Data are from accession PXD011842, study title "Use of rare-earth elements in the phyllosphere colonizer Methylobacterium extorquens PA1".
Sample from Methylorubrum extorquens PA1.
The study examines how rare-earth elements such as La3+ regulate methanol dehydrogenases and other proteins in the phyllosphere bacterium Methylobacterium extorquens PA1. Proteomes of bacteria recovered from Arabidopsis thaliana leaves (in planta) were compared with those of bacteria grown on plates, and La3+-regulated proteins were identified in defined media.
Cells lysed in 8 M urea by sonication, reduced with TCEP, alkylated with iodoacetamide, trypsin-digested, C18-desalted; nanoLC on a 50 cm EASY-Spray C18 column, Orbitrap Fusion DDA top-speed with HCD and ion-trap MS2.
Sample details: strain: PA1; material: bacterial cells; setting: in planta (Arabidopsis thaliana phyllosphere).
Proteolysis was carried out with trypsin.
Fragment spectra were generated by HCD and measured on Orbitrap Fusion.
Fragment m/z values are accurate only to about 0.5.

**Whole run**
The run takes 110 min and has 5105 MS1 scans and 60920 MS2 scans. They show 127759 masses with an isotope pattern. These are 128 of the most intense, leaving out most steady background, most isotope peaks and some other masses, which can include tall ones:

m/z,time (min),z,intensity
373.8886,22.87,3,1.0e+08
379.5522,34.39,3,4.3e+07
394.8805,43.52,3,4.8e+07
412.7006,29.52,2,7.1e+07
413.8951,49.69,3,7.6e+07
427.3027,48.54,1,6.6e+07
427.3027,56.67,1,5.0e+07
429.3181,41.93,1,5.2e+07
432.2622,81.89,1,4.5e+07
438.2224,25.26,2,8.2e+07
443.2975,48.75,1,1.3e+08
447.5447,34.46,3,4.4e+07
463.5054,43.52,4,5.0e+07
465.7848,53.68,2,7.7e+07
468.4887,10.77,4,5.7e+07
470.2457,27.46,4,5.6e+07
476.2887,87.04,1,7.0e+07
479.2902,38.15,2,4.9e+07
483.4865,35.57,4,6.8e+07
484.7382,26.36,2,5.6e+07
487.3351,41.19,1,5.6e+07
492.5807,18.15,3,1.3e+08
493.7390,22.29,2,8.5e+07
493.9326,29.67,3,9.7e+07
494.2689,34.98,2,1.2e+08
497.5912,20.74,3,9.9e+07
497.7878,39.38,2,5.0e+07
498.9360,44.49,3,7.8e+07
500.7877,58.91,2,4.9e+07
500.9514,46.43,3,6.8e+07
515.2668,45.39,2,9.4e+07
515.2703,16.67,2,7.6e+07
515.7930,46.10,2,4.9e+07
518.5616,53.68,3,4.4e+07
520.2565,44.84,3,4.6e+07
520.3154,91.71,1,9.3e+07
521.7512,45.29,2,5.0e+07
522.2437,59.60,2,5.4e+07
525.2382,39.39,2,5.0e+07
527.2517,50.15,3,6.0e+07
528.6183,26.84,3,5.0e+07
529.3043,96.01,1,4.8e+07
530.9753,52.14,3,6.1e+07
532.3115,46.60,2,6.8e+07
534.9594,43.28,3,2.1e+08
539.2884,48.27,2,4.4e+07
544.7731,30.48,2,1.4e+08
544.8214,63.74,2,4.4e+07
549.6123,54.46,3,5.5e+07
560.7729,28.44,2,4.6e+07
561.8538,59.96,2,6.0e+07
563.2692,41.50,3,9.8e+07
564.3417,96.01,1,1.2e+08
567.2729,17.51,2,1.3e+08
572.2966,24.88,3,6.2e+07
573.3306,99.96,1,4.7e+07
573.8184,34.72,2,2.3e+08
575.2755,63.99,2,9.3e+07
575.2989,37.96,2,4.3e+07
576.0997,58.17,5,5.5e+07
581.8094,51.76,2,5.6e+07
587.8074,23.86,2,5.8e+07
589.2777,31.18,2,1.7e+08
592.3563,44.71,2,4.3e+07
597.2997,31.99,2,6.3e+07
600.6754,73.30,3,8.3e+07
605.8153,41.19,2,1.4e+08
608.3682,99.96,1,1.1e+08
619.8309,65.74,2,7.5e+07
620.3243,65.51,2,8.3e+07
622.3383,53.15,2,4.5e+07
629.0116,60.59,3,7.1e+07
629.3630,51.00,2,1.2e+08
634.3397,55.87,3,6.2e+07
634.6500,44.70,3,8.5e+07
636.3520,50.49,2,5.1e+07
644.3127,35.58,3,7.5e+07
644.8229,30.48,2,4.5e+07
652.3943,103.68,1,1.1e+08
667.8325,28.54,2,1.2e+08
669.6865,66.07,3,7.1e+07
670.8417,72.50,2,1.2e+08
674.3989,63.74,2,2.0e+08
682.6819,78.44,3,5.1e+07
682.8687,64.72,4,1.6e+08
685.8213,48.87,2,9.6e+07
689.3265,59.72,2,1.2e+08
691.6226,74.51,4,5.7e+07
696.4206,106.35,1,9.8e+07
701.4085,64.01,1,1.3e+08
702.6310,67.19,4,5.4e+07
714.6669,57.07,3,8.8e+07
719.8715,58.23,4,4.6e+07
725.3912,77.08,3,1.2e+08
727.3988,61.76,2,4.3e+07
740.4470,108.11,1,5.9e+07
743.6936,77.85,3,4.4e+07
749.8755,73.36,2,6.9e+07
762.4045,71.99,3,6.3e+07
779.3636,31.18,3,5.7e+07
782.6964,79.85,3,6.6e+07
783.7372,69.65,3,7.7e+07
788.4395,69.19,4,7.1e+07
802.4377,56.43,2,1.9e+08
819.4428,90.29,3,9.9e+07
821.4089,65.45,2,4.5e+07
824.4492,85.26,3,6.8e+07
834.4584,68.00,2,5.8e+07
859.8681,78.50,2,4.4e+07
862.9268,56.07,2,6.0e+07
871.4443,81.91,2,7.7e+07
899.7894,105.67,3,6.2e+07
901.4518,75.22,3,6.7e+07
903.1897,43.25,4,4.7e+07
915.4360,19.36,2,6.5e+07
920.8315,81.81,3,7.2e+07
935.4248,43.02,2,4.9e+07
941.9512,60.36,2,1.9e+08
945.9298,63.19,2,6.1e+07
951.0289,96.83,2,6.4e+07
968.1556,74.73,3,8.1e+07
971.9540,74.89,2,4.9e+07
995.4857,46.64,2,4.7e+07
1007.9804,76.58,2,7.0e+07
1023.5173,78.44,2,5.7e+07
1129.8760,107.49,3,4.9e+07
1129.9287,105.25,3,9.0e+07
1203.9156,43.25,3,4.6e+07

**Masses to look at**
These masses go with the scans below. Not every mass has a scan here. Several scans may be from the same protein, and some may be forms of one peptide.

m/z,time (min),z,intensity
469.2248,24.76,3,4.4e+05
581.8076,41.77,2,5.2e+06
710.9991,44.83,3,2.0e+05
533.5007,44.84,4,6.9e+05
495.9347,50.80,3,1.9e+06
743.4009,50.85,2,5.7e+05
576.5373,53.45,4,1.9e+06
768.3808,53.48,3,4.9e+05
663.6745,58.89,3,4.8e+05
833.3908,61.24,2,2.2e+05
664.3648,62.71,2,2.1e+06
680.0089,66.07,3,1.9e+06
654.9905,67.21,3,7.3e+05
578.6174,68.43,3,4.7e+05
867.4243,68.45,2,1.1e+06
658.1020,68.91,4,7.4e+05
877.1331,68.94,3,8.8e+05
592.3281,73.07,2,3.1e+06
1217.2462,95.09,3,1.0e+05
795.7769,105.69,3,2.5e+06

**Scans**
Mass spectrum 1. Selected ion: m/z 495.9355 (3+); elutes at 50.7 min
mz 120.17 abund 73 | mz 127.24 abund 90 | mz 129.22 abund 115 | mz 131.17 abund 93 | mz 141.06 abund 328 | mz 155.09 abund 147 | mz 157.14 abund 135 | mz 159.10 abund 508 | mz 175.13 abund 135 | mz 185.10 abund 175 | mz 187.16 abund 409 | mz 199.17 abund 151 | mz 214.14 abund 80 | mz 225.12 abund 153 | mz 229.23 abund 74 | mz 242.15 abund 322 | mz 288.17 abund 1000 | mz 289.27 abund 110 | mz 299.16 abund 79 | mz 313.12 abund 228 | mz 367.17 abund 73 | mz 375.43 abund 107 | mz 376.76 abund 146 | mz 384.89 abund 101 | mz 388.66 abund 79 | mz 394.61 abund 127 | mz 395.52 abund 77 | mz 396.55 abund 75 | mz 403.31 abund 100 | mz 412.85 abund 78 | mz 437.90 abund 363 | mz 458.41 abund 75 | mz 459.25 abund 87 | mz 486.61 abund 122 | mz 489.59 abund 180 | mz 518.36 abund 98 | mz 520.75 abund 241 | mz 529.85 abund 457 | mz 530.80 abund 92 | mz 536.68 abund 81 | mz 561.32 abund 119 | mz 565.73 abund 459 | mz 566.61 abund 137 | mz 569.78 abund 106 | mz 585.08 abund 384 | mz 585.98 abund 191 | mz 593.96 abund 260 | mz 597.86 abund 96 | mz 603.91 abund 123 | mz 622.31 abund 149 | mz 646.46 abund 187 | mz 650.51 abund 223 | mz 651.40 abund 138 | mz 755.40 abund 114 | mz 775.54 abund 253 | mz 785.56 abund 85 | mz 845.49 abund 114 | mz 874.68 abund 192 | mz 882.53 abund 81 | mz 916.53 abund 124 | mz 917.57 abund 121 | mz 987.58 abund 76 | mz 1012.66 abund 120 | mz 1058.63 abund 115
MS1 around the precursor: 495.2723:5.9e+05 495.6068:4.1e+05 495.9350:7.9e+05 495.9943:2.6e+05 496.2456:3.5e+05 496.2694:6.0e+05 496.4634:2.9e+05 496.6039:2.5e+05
Likeliest peptide: GELQALVEKDDLR (99%)
Source protein: Transaldolase (tal, A0A2N9AJL0, Methylorubrum extorquens)
Peak labels: 175.13 is y1, 288.17 is y2, 403.31 is y3, 518.36 is y4, 646.46 is y5, 775.54 is y6, 388.66 is y6(2+), 874.68 is y7, 437.90 is y7(2+), 987.58 is y8, 1058.63 is y9, 529.85 is y9(2+), 593.96 is y10(2+), 650.51 is y11(2+), 187.16 is b2, 157.14 is y1-H2O, 585.08 is y10-H2O(2+), 159.10 is a2

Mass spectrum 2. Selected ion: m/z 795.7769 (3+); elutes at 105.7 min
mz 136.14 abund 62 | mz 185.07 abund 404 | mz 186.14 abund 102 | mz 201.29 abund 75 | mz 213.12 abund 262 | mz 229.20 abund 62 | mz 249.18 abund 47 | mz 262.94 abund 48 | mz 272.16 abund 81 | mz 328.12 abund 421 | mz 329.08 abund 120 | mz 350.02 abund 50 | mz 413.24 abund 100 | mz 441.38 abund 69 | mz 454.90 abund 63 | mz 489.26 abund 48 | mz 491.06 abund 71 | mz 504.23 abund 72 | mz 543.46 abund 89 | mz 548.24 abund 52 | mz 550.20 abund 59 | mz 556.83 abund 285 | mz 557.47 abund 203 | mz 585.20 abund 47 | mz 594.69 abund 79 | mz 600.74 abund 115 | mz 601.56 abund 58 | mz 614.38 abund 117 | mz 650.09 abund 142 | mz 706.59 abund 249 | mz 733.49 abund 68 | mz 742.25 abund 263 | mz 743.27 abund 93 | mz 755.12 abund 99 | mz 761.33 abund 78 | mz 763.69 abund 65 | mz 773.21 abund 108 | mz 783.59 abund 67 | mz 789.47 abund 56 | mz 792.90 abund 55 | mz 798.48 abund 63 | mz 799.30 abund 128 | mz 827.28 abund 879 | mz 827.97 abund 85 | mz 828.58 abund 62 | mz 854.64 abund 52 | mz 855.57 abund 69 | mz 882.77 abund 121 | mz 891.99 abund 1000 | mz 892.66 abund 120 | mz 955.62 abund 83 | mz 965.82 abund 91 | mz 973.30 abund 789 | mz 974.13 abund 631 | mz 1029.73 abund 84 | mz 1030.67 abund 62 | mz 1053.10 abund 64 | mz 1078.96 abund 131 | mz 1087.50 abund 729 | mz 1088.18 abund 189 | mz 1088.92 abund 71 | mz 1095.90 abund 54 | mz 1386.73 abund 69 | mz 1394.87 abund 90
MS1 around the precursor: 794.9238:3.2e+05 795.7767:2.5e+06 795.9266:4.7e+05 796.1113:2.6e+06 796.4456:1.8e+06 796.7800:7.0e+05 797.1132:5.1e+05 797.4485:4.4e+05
Likeliest peptide: VIDLYEGLAIADIQAAADVLRR (99%)
Source protein: Transaldolase (tal, A0A2N9AJL0, Methylorubrum extorquens)
Peak labels: 543.46 is y4, 272.16 is y4(2+), 556.83 is y10(2+), 614.38 is y11(2+), 650.09 is y12(2+), 706.59 is y13(2+), 742.25 is y14(2+), 798.48 is y15(2+), 827.28 is y16(2+), 891.99 is y17(2+), 594.69 is y17(3+), 973.30 is y18(2+), 1029.73 is y19(2+), 213.12 is b2, 328.12 is b3, 441.38 is b4, 1386.73 is b13, 789.47 is y15-H2O(2+), 855.57 is b17-H2O(2+), 185.07 is a2, 413.24 is a4, 882.77 is y17-H2O(2+) or y17-NH3(2+), 1087.50 is b10 or y20(2+), 136.14 is immonium Y

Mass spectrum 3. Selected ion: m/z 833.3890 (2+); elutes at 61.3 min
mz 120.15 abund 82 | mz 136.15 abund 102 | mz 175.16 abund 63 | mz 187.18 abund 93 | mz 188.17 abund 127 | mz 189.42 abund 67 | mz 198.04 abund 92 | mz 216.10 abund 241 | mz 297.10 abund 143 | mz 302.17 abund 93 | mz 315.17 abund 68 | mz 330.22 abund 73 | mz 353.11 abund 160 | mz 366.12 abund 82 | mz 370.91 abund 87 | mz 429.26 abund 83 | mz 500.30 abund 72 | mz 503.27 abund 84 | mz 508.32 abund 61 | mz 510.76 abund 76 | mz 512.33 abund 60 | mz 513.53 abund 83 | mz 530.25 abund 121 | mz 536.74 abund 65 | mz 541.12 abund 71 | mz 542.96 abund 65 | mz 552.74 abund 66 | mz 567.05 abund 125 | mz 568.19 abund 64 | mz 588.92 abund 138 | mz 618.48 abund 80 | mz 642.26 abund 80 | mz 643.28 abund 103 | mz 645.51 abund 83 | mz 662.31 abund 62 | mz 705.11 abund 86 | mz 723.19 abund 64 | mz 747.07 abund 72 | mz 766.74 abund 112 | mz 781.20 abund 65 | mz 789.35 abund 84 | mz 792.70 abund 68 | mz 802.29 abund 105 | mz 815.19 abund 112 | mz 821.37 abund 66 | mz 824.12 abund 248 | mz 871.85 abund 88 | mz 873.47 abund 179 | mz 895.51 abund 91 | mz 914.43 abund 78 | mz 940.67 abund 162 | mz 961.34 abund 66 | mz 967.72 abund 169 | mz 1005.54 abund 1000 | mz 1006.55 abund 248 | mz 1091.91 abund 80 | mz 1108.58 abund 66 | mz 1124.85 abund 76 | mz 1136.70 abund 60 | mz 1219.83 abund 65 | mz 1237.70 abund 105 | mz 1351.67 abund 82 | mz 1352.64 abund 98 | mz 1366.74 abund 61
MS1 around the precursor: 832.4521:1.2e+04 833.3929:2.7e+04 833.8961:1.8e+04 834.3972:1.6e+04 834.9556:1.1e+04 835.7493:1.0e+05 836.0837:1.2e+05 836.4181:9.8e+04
Likeliest peptide: NTVNTMPPATMDAFR (99%)
Source protein: Transaldolase (tal, A0A2N9AJL0, Methylorubrum extorquens)
Peak labels: 175.16 is y1, 508.32 is y4, 1005.54 is y9, 503.27 is y9(2+), 1136.70 is y10, 1237.70 is y11, 1351.67 is y12, 216.10 is b2, 315.17 is b3, 429.26 is b4, 530.25 is b5, 198.04 is b2-H2O, 297.10 is b3-H2O, 512.33 is b5-H2O, 643.28 is b6-H2O, 188.17 is a2, 120.15 is immonium F, 1006.55 is y9 isotope

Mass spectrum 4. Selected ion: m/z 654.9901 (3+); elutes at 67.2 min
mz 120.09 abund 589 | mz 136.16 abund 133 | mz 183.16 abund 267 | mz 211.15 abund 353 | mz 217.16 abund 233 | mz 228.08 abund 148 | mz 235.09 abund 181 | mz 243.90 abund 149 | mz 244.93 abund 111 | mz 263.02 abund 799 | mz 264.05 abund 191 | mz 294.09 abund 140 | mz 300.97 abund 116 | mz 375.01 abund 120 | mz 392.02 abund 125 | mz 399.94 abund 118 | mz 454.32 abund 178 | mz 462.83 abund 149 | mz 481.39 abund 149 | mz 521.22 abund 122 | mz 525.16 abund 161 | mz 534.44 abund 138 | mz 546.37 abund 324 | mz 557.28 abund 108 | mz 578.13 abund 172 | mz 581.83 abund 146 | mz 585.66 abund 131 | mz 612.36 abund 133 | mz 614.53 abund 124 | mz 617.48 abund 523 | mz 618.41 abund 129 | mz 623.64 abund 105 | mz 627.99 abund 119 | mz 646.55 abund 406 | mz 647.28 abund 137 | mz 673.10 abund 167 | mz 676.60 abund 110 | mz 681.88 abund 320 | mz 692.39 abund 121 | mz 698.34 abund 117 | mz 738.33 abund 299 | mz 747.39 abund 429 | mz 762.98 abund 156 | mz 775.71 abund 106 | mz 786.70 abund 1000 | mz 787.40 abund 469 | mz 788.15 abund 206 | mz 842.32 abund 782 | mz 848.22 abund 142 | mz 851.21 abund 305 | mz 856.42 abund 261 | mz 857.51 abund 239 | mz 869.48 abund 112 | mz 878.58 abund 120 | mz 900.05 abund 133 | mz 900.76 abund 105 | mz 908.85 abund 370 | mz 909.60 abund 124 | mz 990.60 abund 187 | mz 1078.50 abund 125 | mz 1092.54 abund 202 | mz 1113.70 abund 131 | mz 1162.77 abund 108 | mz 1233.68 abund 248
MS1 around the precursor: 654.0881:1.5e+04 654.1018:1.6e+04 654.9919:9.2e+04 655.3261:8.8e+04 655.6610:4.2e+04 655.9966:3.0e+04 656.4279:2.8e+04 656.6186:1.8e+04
Likeliest peptide: FDEPLQAATDKAVESWR (99%)
Source protein: Transaldolase (tal, A0A2N9AJL0, Methylorubrum extorquens)
Peak labels: 676.60 is y5, 747.39 is y6, 990.60 is y8, 546.37 is y9(2+), 1162.77 is y10, 581.83 is y10(2+), 1233.68 is y11, 617.48 is y11(2+), 738.33 is y13(2+), 786.70 is y14(2+), 851.21 is y15(2+), 908.85 is y16(2+), 263.02 is b2, 392.02 is b3, 235.09 is a2, 120.09 is immonium F

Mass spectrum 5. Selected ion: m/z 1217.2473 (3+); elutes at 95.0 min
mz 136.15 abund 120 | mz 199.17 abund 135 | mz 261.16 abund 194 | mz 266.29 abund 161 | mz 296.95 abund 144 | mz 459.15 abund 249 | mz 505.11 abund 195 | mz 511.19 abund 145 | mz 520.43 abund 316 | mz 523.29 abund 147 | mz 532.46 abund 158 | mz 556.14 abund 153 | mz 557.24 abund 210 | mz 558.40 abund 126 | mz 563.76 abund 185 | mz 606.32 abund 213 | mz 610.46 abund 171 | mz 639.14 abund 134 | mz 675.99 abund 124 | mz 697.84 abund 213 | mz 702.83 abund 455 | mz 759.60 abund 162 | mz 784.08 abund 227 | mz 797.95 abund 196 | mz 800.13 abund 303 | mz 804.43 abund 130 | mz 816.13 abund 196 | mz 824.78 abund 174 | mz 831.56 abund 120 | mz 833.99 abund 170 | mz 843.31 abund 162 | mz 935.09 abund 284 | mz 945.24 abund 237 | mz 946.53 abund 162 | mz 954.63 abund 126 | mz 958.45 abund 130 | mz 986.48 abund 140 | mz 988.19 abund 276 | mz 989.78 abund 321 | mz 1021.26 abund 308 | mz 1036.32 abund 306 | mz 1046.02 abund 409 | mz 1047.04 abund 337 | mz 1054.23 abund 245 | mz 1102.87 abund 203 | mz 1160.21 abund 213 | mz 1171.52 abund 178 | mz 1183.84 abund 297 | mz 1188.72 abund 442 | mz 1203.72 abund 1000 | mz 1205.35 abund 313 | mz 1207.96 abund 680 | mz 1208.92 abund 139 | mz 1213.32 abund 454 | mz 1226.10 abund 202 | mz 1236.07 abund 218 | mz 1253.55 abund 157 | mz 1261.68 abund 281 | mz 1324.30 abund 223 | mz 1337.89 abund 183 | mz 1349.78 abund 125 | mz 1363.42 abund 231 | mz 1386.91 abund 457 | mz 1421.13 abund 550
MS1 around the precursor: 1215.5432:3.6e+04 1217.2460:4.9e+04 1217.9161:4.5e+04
Likeliest peptide: VYDTSDGADGYVSLEVSPYLALDTEETLNEARR via the M+1 peak (80%)
Source protein: Transaldolase (tal, A0A2N9AJL0, Methylorubrum extorquens), if the peptide is right
Peak labels: 266.29 is y4(2+), 759.60 is y13(2+), 816.13 is y14(2+), 989.78 is y17(2+), 1160.21 is y20(2+), 1203.72 is y21(2+), 1253.55 is y22(2+), 1363.42 is y24(2+), 1421.13 is y25(2+), 1386.91 is b26-H2O(2+), 136.15 is immonium Y

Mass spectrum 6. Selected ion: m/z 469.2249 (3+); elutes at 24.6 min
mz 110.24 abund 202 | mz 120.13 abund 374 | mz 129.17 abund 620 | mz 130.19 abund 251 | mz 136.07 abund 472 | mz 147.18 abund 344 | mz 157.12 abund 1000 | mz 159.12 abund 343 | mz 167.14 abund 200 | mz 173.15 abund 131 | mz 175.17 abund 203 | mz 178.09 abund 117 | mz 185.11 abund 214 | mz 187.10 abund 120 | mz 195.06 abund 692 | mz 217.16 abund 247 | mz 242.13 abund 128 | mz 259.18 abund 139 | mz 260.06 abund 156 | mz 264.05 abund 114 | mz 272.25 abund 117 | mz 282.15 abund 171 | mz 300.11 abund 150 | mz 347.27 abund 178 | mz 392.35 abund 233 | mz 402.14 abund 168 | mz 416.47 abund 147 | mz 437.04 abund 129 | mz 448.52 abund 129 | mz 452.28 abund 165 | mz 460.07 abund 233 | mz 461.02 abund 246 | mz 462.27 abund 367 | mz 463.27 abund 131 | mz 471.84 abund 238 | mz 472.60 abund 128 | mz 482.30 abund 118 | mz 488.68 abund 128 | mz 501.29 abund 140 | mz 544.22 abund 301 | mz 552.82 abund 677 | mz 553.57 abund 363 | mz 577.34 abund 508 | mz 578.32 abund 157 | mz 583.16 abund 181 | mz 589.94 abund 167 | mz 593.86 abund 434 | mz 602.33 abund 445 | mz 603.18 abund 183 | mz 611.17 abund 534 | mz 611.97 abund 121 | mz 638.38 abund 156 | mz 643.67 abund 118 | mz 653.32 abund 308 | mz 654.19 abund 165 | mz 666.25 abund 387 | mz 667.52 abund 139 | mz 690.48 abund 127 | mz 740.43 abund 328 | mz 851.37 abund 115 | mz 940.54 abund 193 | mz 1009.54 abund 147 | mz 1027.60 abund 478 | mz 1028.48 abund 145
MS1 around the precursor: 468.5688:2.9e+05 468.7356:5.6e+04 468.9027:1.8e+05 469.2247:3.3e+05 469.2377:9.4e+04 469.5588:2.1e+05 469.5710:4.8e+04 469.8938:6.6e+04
Likeliest peptide: AIGHSAEYDDSLK (99%)
Source protein: Transaldolase (tal, A0A2N9AJL0, Methylorubrum extorquens)
Peak labels: 147.18 is y1, 347.27 is y3, 462.27 is y4, 577.34 is y5, 740.43 is y6, 940.54 is y8, 1027.60 is y9, 583.16 is y10(2+), 611.17 is y11(2+), 185.11 is b2, 242.13 is b3, 666.25 is b7, 129.17 is y1-H2O, 1009.54 is y9-H2O, 167.14 is b2-H2O, 157.12 is a2, 110.24 is immonium H, 136.07 is immonium Y, 463.27 is y4 isotope, 578.32 is y5 isotope, 1028.48 is y9 isotope

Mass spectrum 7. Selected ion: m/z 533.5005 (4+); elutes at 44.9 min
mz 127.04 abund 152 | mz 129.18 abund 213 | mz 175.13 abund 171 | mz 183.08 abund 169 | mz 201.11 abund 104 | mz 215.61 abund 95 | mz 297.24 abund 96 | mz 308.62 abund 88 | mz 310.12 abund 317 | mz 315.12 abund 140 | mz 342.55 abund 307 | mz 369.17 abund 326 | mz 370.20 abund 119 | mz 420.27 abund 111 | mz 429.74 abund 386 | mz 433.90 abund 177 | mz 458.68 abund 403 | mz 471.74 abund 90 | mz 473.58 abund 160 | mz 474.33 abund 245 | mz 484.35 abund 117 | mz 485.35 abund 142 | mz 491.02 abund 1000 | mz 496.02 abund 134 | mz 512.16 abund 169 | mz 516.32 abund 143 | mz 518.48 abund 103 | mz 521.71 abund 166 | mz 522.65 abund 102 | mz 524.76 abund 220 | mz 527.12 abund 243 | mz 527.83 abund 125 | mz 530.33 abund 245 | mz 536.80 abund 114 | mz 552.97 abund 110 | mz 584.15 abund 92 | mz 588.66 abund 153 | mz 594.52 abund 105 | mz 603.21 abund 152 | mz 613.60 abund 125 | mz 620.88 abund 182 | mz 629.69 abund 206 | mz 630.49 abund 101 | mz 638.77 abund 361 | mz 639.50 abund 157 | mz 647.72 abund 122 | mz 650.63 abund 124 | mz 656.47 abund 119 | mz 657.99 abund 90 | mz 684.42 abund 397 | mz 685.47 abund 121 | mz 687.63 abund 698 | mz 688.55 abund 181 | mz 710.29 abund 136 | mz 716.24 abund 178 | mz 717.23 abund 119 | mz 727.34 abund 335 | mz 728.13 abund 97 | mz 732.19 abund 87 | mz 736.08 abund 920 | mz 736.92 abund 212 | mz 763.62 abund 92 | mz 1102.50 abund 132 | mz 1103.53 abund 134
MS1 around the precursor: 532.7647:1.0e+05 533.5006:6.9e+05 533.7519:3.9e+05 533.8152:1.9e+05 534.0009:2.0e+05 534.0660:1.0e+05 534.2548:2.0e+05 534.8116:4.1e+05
Against scan 3, this peptide measures about 465.21 Da heavier. The peaks in common include that scan's b3, b5 and y1. Moved by the same mass, divided by the ion's charge: scan 3's y9(2+) to 736.08 (y13(2+) here).
Likeliest peptide: NTVNTMPPATMDAFRDHGR (99%)
Source protein: Transaldolase (tal, A0A2N9AJL0, Methylorubrum extorquens)
Peak labels: 175.13 is y1, 369.17 is y3, 484.35 is y4, 429.74 is y7(2+), 552.97 is y9(2+), 603.21 is y10(2+), 638.77 is y11(2+), 687.63 is y12(2+), 458.68 is y12(3+), 736.08 is y13(2+), 491.02 is y13(3+), 315.12 is b3, 530.33 is b5, 297.24 is b3-H2O, 512.16 is b5-H2O, 370.20 is y3 isotope

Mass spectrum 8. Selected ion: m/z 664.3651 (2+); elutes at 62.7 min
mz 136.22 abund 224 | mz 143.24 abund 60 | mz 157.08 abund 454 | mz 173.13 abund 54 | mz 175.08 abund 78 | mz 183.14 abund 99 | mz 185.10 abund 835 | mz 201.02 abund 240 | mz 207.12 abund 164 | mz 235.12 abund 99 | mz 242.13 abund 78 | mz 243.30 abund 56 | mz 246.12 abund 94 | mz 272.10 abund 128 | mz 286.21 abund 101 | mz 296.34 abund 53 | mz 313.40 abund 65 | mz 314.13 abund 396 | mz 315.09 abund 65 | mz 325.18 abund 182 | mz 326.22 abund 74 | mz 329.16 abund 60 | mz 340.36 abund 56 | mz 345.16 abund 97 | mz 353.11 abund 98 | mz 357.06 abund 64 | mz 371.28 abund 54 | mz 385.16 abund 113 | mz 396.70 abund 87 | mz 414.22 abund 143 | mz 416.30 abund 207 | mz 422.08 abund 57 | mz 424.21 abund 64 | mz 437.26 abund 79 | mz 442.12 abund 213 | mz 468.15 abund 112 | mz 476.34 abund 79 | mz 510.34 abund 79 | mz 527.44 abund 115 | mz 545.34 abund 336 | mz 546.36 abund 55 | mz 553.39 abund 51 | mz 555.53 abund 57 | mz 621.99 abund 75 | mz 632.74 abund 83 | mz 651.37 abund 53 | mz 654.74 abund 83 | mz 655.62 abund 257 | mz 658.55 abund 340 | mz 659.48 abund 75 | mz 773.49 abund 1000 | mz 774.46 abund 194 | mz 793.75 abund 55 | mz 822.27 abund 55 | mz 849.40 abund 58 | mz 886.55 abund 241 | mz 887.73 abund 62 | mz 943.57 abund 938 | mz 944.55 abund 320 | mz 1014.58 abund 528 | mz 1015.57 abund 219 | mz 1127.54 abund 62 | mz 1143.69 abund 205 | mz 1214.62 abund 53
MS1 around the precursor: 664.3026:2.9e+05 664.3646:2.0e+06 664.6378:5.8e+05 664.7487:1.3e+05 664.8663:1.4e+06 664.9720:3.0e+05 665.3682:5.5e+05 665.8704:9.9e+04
Likeliest peptide: LAEAGIDIEAVAR (99%)
Source protein: Transaldolase (tal, A0A2N9AJL0, Methylorubrum extorquens)
Peak labels: 175.08 is y1, 246.12 is y2, 345.16 is y3, 416.30 is y4, 545.34 is y5, 658.55 is y6, 773.49 is y7, 886.55 is y8, 943.57 is y9, 1014.58 is y10, 1143.69 is y11, 1214.62 is y12, 185.10 is b2, 314.13 is b3, 385.16 is b4, 442.12 is b5, 555.53 is b6, 296.34 is b3-H2O, 424.21 is b5-H2O, 157.08 is a2, 286.21 is a3, 414.22 is a5, 527.44 is y5-H2O or a6, 655.62 is prec-H2O(2+), 546.36 is y5 isotope, 659.48 is y6 isotope, 774.46 is y7 isotope, 887.73 is y8 isotope, 944.55 is y9 isotope, 1015.57 is y10 isotope

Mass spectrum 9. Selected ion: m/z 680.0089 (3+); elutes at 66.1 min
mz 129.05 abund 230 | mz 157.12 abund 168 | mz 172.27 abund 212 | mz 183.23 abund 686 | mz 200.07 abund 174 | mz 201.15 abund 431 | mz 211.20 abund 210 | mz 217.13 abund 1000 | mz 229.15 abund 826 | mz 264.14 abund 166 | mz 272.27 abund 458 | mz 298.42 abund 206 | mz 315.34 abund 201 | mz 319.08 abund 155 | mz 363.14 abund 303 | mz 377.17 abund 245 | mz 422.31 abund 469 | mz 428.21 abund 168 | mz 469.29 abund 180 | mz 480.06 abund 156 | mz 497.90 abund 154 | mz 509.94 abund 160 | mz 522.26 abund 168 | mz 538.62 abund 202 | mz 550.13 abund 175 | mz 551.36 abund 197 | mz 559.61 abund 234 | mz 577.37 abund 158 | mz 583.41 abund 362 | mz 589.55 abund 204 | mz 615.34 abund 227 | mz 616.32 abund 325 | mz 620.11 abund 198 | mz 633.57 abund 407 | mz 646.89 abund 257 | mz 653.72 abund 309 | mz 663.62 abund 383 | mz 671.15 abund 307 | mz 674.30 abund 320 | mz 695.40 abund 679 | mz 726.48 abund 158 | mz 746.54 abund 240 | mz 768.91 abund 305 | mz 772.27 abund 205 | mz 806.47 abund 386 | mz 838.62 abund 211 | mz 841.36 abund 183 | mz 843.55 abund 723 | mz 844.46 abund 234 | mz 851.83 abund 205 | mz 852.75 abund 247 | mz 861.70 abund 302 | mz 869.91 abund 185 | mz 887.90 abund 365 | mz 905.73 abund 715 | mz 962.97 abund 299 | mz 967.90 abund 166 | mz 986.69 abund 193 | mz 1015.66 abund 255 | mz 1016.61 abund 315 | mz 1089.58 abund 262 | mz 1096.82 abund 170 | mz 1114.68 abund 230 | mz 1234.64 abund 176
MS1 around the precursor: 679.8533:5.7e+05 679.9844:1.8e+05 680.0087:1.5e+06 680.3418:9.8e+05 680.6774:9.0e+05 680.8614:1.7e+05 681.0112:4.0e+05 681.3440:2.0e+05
Likeliest peptide: LDAQTFKFDEPLQAATDK (99%)
Source protein: Transaldolase (tal, A0A2N9AJL0, Methylorubrum extorquens)
Peak labels: 363.14 is y3, 633.57 is y6, 746.54 is y7, 843.55 is y8, 422.31 is y8(2+), 1234.64 is y11, 869.91 is y15(2+), 905.73 is y16(2+), 962.97 is y17(2+), 229.15 is b2, 428.21 is b4, 646.89 is b11(2+), 838.62 is b15(2+), 129.05 is y1-H2O, 615.34 is y6-H2O, 211.20 is b2-H2O, 589.55 is b10-H2O(2+), 201.15 is a2, 272.27 is a3, 674.30 is prec-H2O(3+), 844.46 is y8 isotope

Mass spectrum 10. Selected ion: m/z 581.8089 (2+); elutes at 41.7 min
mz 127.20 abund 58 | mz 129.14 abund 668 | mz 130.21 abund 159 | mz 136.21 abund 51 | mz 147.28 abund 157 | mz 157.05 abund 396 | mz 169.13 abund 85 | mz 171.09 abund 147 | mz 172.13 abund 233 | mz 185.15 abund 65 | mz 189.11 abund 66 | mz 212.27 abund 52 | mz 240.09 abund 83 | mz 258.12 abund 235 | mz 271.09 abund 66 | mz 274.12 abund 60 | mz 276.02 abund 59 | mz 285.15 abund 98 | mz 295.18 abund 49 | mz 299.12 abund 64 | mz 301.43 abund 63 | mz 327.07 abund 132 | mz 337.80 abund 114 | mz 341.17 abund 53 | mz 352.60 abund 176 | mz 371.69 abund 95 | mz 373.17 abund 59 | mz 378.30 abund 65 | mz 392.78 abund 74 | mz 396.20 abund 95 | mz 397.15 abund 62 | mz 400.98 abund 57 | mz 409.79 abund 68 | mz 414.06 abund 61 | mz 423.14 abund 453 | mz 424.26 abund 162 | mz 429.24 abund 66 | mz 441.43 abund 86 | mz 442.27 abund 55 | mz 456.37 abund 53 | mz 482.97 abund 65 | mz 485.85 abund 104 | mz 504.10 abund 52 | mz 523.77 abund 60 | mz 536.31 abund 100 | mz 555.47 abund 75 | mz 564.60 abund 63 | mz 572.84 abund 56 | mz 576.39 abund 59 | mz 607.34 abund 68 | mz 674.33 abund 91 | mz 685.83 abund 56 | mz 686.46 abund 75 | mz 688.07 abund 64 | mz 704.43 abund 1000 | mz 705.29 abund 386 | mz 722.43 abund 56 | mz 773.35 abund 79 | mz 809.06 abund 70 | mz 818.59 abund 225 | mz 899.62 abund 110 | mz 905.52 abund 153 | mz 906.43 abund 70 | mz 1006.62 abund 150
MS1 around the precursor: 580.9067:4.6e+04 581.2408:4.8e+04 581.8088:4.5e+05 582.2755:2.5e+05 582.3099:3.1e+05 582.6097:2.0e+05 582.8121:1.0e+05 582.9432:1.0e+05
Likeliest peptide: GVTSNPAIFEK (99%)
Source protein: Transaldolase (tal, A0A2N9AJL0, Methylorubrum extorquens)
Peak labels: 147.28 is y1, 276.02 is y2, 423.14 is y3, 536.31 is y4, 607.34 is y5, 704.43 is y6, 352.60 is y6(2+), 818.59 is y7, 409.79 is y7(2+), 905.52 is y8, 1006.62 is y9, 157.05 is b2, 258.12 is b3, 686.46 is y6-H2O, 240.09 is b3-H2O, 327.07 is b4-H2O, 441.43 is b5-H2O, 722.43 is b8-H2O, 129.14 is a2, 572.84 is prec-H2O(2+), 424.26 is y3 isotope, 705.29 is y6 isotope, 906.43 is y8 isotope

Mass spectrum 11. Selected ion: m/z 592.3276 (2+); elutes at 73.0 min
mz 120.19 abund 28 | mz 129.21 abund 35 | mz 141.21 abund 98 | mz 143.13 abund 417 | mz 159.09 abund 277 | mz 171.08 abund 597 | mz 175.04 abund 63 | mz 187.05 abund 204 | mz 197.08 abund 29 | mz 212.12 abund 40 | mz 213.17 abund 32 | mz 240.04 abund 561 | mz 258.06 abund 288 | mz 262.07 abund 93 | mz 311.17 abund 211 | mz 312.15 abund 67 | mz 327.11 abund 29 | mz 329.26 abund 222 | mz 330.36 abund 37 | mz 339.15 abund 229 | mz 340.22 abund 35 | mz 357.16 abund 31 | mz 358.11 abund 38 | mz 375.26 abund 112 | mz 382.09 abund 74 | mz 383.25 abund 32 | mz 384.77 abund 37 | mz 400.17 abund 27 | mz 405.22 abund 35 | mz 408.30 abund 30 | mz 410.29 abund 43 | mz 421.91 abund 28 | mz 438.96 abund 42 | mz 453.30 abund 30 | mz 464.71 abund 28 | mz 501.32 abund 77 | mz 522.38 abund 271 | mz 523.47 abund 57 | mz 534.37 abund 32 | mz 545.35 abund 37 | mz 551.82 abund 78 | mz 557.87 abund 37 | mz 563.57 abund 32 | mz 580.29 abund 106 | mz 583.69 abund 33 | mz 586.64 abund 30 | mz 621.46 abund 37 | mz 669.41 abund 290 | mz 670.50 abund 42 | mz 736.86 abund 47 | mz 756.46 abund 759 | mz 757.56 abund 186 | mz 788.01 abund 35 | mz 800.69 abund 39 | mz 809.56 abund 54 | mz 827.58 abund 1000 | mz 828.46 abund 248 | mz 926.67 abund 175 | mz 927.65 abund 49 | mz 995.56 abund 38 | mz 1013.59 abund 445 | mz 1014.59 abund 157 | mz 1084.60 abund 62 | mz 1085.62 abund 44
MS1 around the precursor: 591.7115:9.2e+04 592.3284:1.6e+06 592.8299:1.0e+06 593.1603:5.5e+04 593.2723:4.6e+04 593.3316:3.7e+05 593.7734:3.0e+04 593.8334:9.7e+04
Likeliest peptide: VASVASFFISR (99%)
Source protein: Transaldolase (tal, A0A2N9AJL0, Methylorubrum extorquens)
Peak labels: 175.04 is y1, 262.07 is y2, 375.26 is y3, 522.38 is y4, 669.41 is y5, 756.46 is y6, 827.58 is y7, 926.67 is y8, 1013.59 is y9, 1084.60 is y10, 171.08 is b2, 258.06 is b3, 995.56 is y9-H2O, 240.04 is b3-H2O, 339.15 is b4-H2O, 410.29 is b5-H2O, 143.13 is a2, 329.26 is a4, 120.19 is immonium F, 523.47 is y4 isotope, 670.50 is y5 isotope, 757.56 is y6 isotope, 828.46 is y7 isotope, 927.65 is y8 isotope, 1014.59 is y9 isotope, 1085.62 is y10 isotope

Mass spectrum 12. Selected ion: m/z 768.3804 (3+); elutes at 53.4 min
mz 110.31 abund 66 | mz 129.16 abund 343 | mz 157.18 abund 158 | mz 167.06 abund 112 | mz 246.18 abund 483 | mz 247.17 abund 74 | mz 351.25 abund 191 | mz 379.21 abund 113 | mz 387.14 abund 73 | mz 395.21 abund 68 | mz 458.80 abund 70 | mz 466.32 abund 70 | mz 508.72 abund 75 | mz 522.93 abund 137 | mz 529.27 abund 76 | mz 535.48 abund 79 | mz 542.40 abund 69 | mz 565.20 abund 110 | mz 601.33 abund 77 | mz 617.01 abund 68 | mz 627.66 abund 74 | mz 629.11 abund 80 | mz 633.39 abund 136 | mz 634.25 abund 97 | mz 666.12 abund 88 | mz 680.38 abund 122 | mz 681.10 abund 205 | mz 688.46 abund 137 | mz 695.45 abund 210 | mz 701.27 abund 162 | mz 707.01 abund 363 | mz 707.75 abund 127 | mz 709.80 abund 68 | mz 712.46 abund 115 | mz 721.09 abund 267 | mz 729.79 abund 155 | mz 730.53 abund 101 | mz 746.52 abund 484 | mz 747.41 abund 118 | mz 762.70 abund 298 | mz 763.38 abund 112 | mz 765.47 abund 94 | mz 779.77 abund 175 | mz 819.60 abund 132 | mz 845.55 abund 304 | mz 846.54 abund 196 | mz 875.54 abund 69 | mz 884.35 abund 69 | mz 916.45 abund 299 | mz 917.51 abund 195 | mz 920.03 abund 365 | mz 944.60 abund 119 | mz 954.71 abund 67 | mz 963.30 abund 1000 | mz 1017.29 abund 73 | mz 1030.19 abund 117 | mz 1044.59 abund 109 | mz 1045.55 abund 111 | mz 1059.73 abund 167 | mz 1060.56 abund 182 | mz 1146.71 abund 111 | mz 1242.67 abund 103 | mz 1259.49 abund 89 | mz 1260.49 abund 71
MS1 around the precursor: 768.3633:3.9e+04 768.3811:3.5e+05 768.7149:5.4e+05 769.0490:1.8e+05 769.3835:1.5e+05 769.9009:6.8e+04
Likeliest peptide: AIGHSAEYDDSLKAVLSQGDAR (99%)
Source protein: Transaldolase (tal, A0A2N9AJL0, Methylorubrum extorquens)
Peak labels: 246.18 is y2, 633.39 is y6, 746.52 is y7, 845.55 is y8, 916.45 is y9, 458.80 is y9(2+), 1044.59 is y10, 522.93 is y10(2+), 680.38 is y13(2+), 819.60 is y15(2+), 884.35 is y16(2+), 963.30 is y18(2+), 688.46 is y19(3+), 707.01 is y20(3+), 379.21 is b4, 466.32 is b5, 944.60 is b9, 1146.71 is b11, 1259.49 is b12, 779.77 is b15(2+), 529.27 is y5-NH3, 167.06 is b2-H2O, 721.09 is b14-H2O(2+), 351.25 is a4, 157.18 is a2 or y1-H2O, 729.79 is b14(2+) or y14-NH3(2+), 762.70 is prec-H2O(3+), 110.31 is immonium H, 747.41 is y7 isotope, 846.54 is y8 isotope, 917.51 is y9 isotope, 1260.49 is b12 isotope

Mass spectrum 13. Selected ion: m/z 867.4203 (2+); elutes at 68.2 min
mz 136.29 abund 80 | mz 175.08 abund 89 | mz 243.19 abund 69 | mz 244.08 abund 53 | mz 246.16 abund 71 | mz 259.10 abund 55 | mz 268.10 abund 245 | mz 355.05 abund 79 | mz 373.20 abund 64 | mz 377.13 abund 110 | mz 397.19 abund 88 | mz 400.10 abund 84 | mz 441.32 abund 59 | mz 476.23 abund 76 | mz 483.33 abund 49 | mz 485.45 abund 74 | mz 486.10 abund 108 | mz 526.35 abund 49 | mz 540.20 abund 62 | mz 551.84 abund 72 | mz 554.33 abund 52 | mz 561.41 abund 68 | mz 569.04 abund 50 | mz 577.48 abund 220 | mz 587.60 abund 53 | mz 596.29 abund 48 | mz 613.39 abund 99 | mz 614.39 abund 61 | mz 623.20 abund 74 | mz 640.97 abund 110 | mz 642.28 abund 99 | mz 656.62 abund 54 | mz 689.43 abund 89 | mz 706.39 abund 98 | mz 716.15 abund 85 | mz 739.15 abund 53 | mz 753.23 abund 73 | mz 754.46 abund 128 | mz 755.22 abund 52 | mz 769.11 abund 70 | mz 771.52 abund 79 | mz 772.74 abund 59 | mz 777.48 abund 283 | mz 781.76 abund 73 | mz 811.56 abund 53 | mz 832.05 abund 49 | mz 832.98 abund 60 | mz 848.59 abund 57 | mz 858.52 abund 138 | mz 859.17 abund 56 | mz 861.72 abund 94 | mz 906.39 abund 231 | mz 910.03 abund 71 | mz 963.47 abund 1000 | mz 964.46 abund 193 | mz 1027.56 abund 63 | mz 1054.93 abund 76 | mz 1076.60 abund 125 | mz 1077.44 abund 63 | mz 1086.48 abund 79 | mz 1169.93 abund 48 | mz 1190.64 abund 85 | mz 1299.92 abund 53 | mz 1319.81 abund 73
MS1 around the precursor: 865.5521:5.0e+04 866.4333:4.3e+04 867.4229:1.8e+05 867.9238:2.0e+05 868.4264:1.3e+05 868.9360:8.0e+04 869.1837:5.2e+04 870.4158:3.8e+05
Likeliest peptide: ATLEENIGEAETVMAR (99%)
Source protein: Transaldolase (tal, A0A2N9AJL0, Methylorubrum extorquens)
Peak labels: 175.08 is y1, 246.16 is y2, 377.13 is y3, 476.23 is y4, 577.48 is y5, 706.39 is y6, 777.48 is y7, 906.39 is y8, 963.47 is y9, 1076.60 is y10, 1190.64 is y11, 1319.81 is y12, 832.05 is y15(2+), 771.52 is b7, 689.43 is y6-NH3, 716.15 is y13-H2O(2+), 268.10 is b3-H2O, 397.19 is b4-H2O, 526.35 is b5-H2O, 754.46 is b7-NH3, 811.56 is b8-NH3, 858.52 is prec-H2O(2+), 964.46 is y9 isotope, 1077.44 is y10 isotope

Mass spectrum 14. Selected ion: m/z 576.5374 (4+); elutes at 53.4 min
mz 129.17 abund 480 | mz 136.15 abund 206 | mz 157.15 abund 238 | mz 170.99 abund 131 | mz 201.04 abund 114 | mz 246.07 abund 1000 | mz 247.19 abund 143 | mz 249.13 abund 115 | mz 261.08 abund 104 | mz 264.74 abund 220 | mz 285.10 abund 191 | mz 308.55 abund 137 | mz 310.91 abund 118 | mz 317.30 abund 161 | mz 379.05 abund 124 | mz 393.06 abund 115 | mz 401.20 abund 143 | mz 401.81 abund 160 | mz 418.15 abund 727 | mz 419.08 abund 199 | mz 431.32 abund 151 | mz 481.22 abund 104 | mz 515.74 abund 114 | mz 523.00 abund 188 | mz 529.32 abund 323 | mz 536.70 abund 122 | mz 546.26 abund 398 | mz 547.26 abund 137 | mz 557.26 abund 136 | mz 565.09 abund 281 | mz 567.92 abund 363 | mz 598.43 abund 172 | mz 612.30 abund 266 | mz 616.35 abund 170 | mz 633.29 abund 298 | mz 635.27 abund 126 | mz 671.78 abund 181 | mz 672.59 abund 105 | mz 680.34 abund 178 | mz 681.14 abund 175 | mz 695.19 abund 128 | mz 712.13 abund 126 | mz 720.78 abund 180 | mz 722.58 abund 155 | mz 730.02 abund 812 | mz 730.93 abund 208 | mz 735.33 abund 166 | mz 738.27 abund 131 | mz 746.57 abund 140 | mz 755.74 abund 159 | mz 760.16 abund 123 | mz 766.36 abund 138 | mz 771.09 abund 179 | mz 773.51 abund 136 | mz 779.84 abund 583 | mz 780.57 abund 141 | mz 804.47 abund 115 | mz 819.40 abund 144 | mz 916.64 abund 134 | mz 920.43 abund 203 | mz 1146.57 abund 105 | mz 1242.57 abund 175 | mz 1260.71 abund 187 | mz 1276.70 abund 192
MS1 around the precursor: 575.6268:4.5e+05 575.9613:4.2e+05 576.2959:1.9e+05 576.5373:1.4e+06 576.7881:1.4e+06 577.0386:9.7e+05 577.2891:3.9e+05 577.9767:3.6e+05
Same neutral mass as scan 12, in a different charge state and at about the same time. The peaks in common include that scan's b15(2+), y2, y6, y7, y9, y10(2+), y13(2+) and y15(2+).
Likeliest peptide: AIGHSAEYDDSLKAVLSQGDAR (99%)
Source protein: Transaldolase (tal, A0A2N9AJL0, Methylorubrum extorquens)
Peak labels: 246.07 is y2, 418.15 is y4, 546.26 is y5, 633.29 is y6, 317.30 is y6(2+), 746.57 is y7, 916.64 is y9, 523.00 is y10(2+), 680.34 is y13(2+), 738.27 is y14(2+), 819.40 is y15(2+), 379.05 is b4, 1146.57 is b11, 730.02 is b14(2+), 779.84 is b15(2+), 401.20 is y4-NH3, 157.15 is a2 or y1-H2O, 136.15 is immonium Y, 419.08 is y4 isotope, 547.26 is y5 isotope

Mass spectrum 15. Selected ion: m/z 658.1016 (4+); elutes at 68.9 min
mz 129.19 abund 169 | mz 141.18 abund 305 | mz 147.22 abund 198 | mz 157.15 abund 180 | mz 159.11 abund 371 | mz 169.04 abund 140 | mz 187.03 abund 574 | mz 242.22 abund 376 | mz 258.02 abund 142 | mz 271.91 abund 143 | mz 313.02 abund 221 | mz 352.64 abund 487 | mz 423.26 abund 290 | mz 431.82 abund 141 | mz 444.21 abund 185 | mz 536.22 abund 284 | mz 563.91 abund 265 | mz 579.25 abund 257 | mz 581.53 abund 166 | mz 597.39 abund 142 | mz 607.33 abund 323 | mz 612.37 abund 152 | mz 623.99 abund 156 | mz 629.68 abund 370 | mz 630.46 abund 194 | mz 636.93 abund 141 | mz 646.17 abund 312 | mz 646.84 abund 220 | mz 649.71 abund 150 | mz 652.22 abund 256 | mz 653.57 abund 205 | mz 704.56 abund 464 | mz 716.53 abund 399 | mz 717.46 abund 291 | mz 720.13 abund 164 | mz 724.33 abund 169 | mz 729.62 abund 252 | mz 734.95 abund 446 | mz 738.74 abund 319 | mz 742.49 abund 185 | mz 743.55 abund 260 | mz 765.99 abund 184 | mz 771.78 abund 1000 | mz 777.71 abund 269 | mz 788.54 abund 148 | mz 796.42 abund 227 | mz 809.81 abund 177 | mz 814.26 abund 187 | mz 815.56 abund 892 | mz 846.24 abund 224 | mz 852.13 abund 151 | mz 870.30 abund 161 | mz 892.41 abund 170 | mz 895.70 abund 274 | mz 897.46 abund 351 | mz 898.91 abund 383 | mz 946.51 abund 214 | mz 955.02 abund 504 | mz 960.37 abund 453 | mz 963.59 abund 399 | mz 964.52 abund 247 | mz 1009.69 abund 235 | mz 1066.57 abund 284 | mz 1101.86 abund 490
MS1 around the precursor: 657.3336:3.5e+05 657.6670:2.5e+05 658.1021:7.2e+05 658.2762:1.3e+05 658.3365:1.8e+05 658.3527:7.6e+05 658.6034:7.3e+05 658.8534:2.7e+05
Against scan 1, this peptide measures about 1143.59 Da heavier. Recurring here: scan 1's b2. Moved by the same mass, divided by the ion's charge: scan 1's y6(2+) to 960.37 (y17(2+) here), y7(2+) to 1009.69 (y18(2+) here), y9(2+) to 1101.86 (y20(2+) here).
Likeliest peptide: GELQALVEKDDLRGVTSNPAIFEK (99%)
Source protein: Transaldolase (tal, A0A2N9AJL0, Methylorubrum extorquens)
Peak labels: 147.22 is y1, 423.26 is y3, 536.22 is y4, 607.33 is y5, 704.56 is y6, 352.64 is y6(2+), 716.53 is y13(2+), 895.70 is y16(2+), 960.37 is y17(2+), 1009.69 is y18(2+), 1101.86 is y20(2+), 777.71 is y21(3+), 187.03 is b2, 612.37 is b6, 963.59 is b18(2+), 169.04 is b2-H2O, 897.46 is b17-H2O(2+), 159.11 is a2, 1066.57 is b10-NH3 or y19(2+), 653.57 is prec-H2O(4+)

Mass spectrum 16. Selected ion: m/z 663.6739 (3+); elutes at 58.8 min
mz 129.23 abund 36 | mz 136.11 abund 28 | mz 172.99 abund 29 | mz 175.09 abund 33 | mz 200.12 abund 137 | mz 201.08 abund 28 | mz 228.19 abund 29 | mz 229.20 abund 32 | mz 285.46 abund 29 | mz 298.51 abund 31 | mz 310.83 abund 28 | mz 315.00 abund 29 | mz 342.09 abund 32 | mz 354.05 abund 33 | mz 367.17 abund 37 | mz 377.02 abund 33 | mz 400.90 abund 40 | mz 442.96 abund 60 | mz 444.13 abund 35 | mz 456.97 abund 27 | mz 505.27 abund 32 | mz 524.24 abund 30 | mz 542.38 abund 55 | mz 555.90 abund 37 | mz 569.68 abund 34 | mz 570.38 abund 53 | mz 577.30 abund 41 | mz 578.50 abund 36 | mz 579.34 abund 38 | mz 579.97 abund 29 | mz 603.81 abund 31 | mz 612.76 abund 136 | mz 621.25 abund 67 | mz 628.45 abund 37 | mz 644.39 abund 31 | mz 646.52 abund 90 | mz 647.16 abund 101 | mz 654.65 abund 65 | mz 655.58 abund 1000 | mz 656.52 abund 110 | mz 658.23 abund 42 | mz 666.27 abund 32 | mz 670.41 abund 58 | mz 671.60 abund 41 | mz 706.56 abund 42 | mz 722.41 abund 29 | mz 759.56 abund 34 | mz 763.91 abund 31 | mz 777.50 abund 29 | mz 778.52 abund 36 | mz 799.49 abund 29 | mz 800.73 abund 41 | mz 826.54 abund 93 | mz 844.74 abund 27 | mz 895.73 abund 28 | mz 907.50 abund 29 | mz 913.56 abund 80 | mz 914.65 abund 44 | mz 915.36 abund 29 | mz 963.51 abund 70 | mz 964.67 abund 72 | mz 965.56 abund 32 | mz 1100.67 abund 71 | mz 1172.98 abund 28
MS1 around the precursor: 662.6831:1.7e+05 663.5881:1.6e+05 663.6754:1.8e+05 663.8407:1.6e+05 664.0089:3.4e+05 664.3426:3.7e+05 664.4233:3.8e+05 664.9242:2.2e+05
Against scan 13, the neutral mass is about 255.17 Da heavier. Recurring here: scan 13's y1, y5, y7 and y9.
Likeliest peptide: VRATLEENIGEAETVMAR (99%)
Source protein: Transaldolase (tal, A0A2N9AJL0, Methylorubrum extorquens)
Peak labels: 175.09 is y1, 577.30 is y5, 777.50 is y7, 963.51 is y9, 670.41 is b6, 799.49 is b7, 913.56 is b8, 542.38 is b10(2+), 229.20 is y2-NH3, 914.65 is b8 isotope

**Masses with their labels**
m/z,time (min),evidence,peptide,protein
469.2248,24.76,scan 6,AIGHSAEYDDSLK,tal
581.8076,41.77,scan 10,GVTSNPAIFEK,tal
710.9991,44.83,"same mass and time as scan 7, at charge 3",NTVNTMPPATMDAFRDHGR,tal
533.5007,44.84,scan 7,NTVNTMPPATMDAFRDHGR,tal
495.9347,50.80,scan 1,GELQALVEKDDLR,tal
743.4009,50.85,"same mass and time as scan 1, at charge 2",GELQALVEKDDLR,tal
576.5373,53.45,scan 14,AIGHSAEYDDSLKAVLSQGDAR,tal
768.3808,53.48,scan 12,AIGHSAEYDDSLKAVLSQGDAR,tal
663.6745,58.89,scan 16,VRATLEENIGEAETVMAR,tal
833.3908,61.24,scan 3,NTVNTMPPATMDAFR,tal
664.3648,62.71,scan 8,LAEAGIDIEAVAR,tal
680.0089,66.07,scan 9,LDAQTFKFDEPLQAATDK,tal
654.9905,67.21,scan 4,FDEPLQAATDKAVESWR,tal
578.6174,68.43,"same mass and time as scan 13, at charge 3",ATLEENIGEAETVMAR,tal
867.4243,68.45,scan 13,ATLEENIGEAETVMAR,tal
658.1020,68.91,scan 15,GELQALVEKDDLRGVTSNPAIFEK,tal
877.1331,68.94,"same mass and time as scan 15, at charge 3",GELQALVEKDDLRGVTSNPAIFEK,tal
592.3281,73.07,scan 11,VASVASFFISR,tal
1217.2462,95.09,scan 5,VYDTSDGADGYVSLEVSPYLALDTEETLNEARR via the M+1 peak (uncertain),"tal, if the peptide is right"
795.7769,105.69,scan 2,VIDLYEGLAIADIQAAADVLRR,tal

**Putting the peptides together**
- Scans 1, 2, 3, 4, 6, 7, 8, 9, 10, 11, 12, 13, 14, 15 and 16: 14 peptides of Transaldolase (tal, A0A2N9AJL0, Methylorubrum extorquens). These scans cover residues 28-95, 197-207, 288-337 and 370-393 of its 941 residues. Scan 5 may belong here too.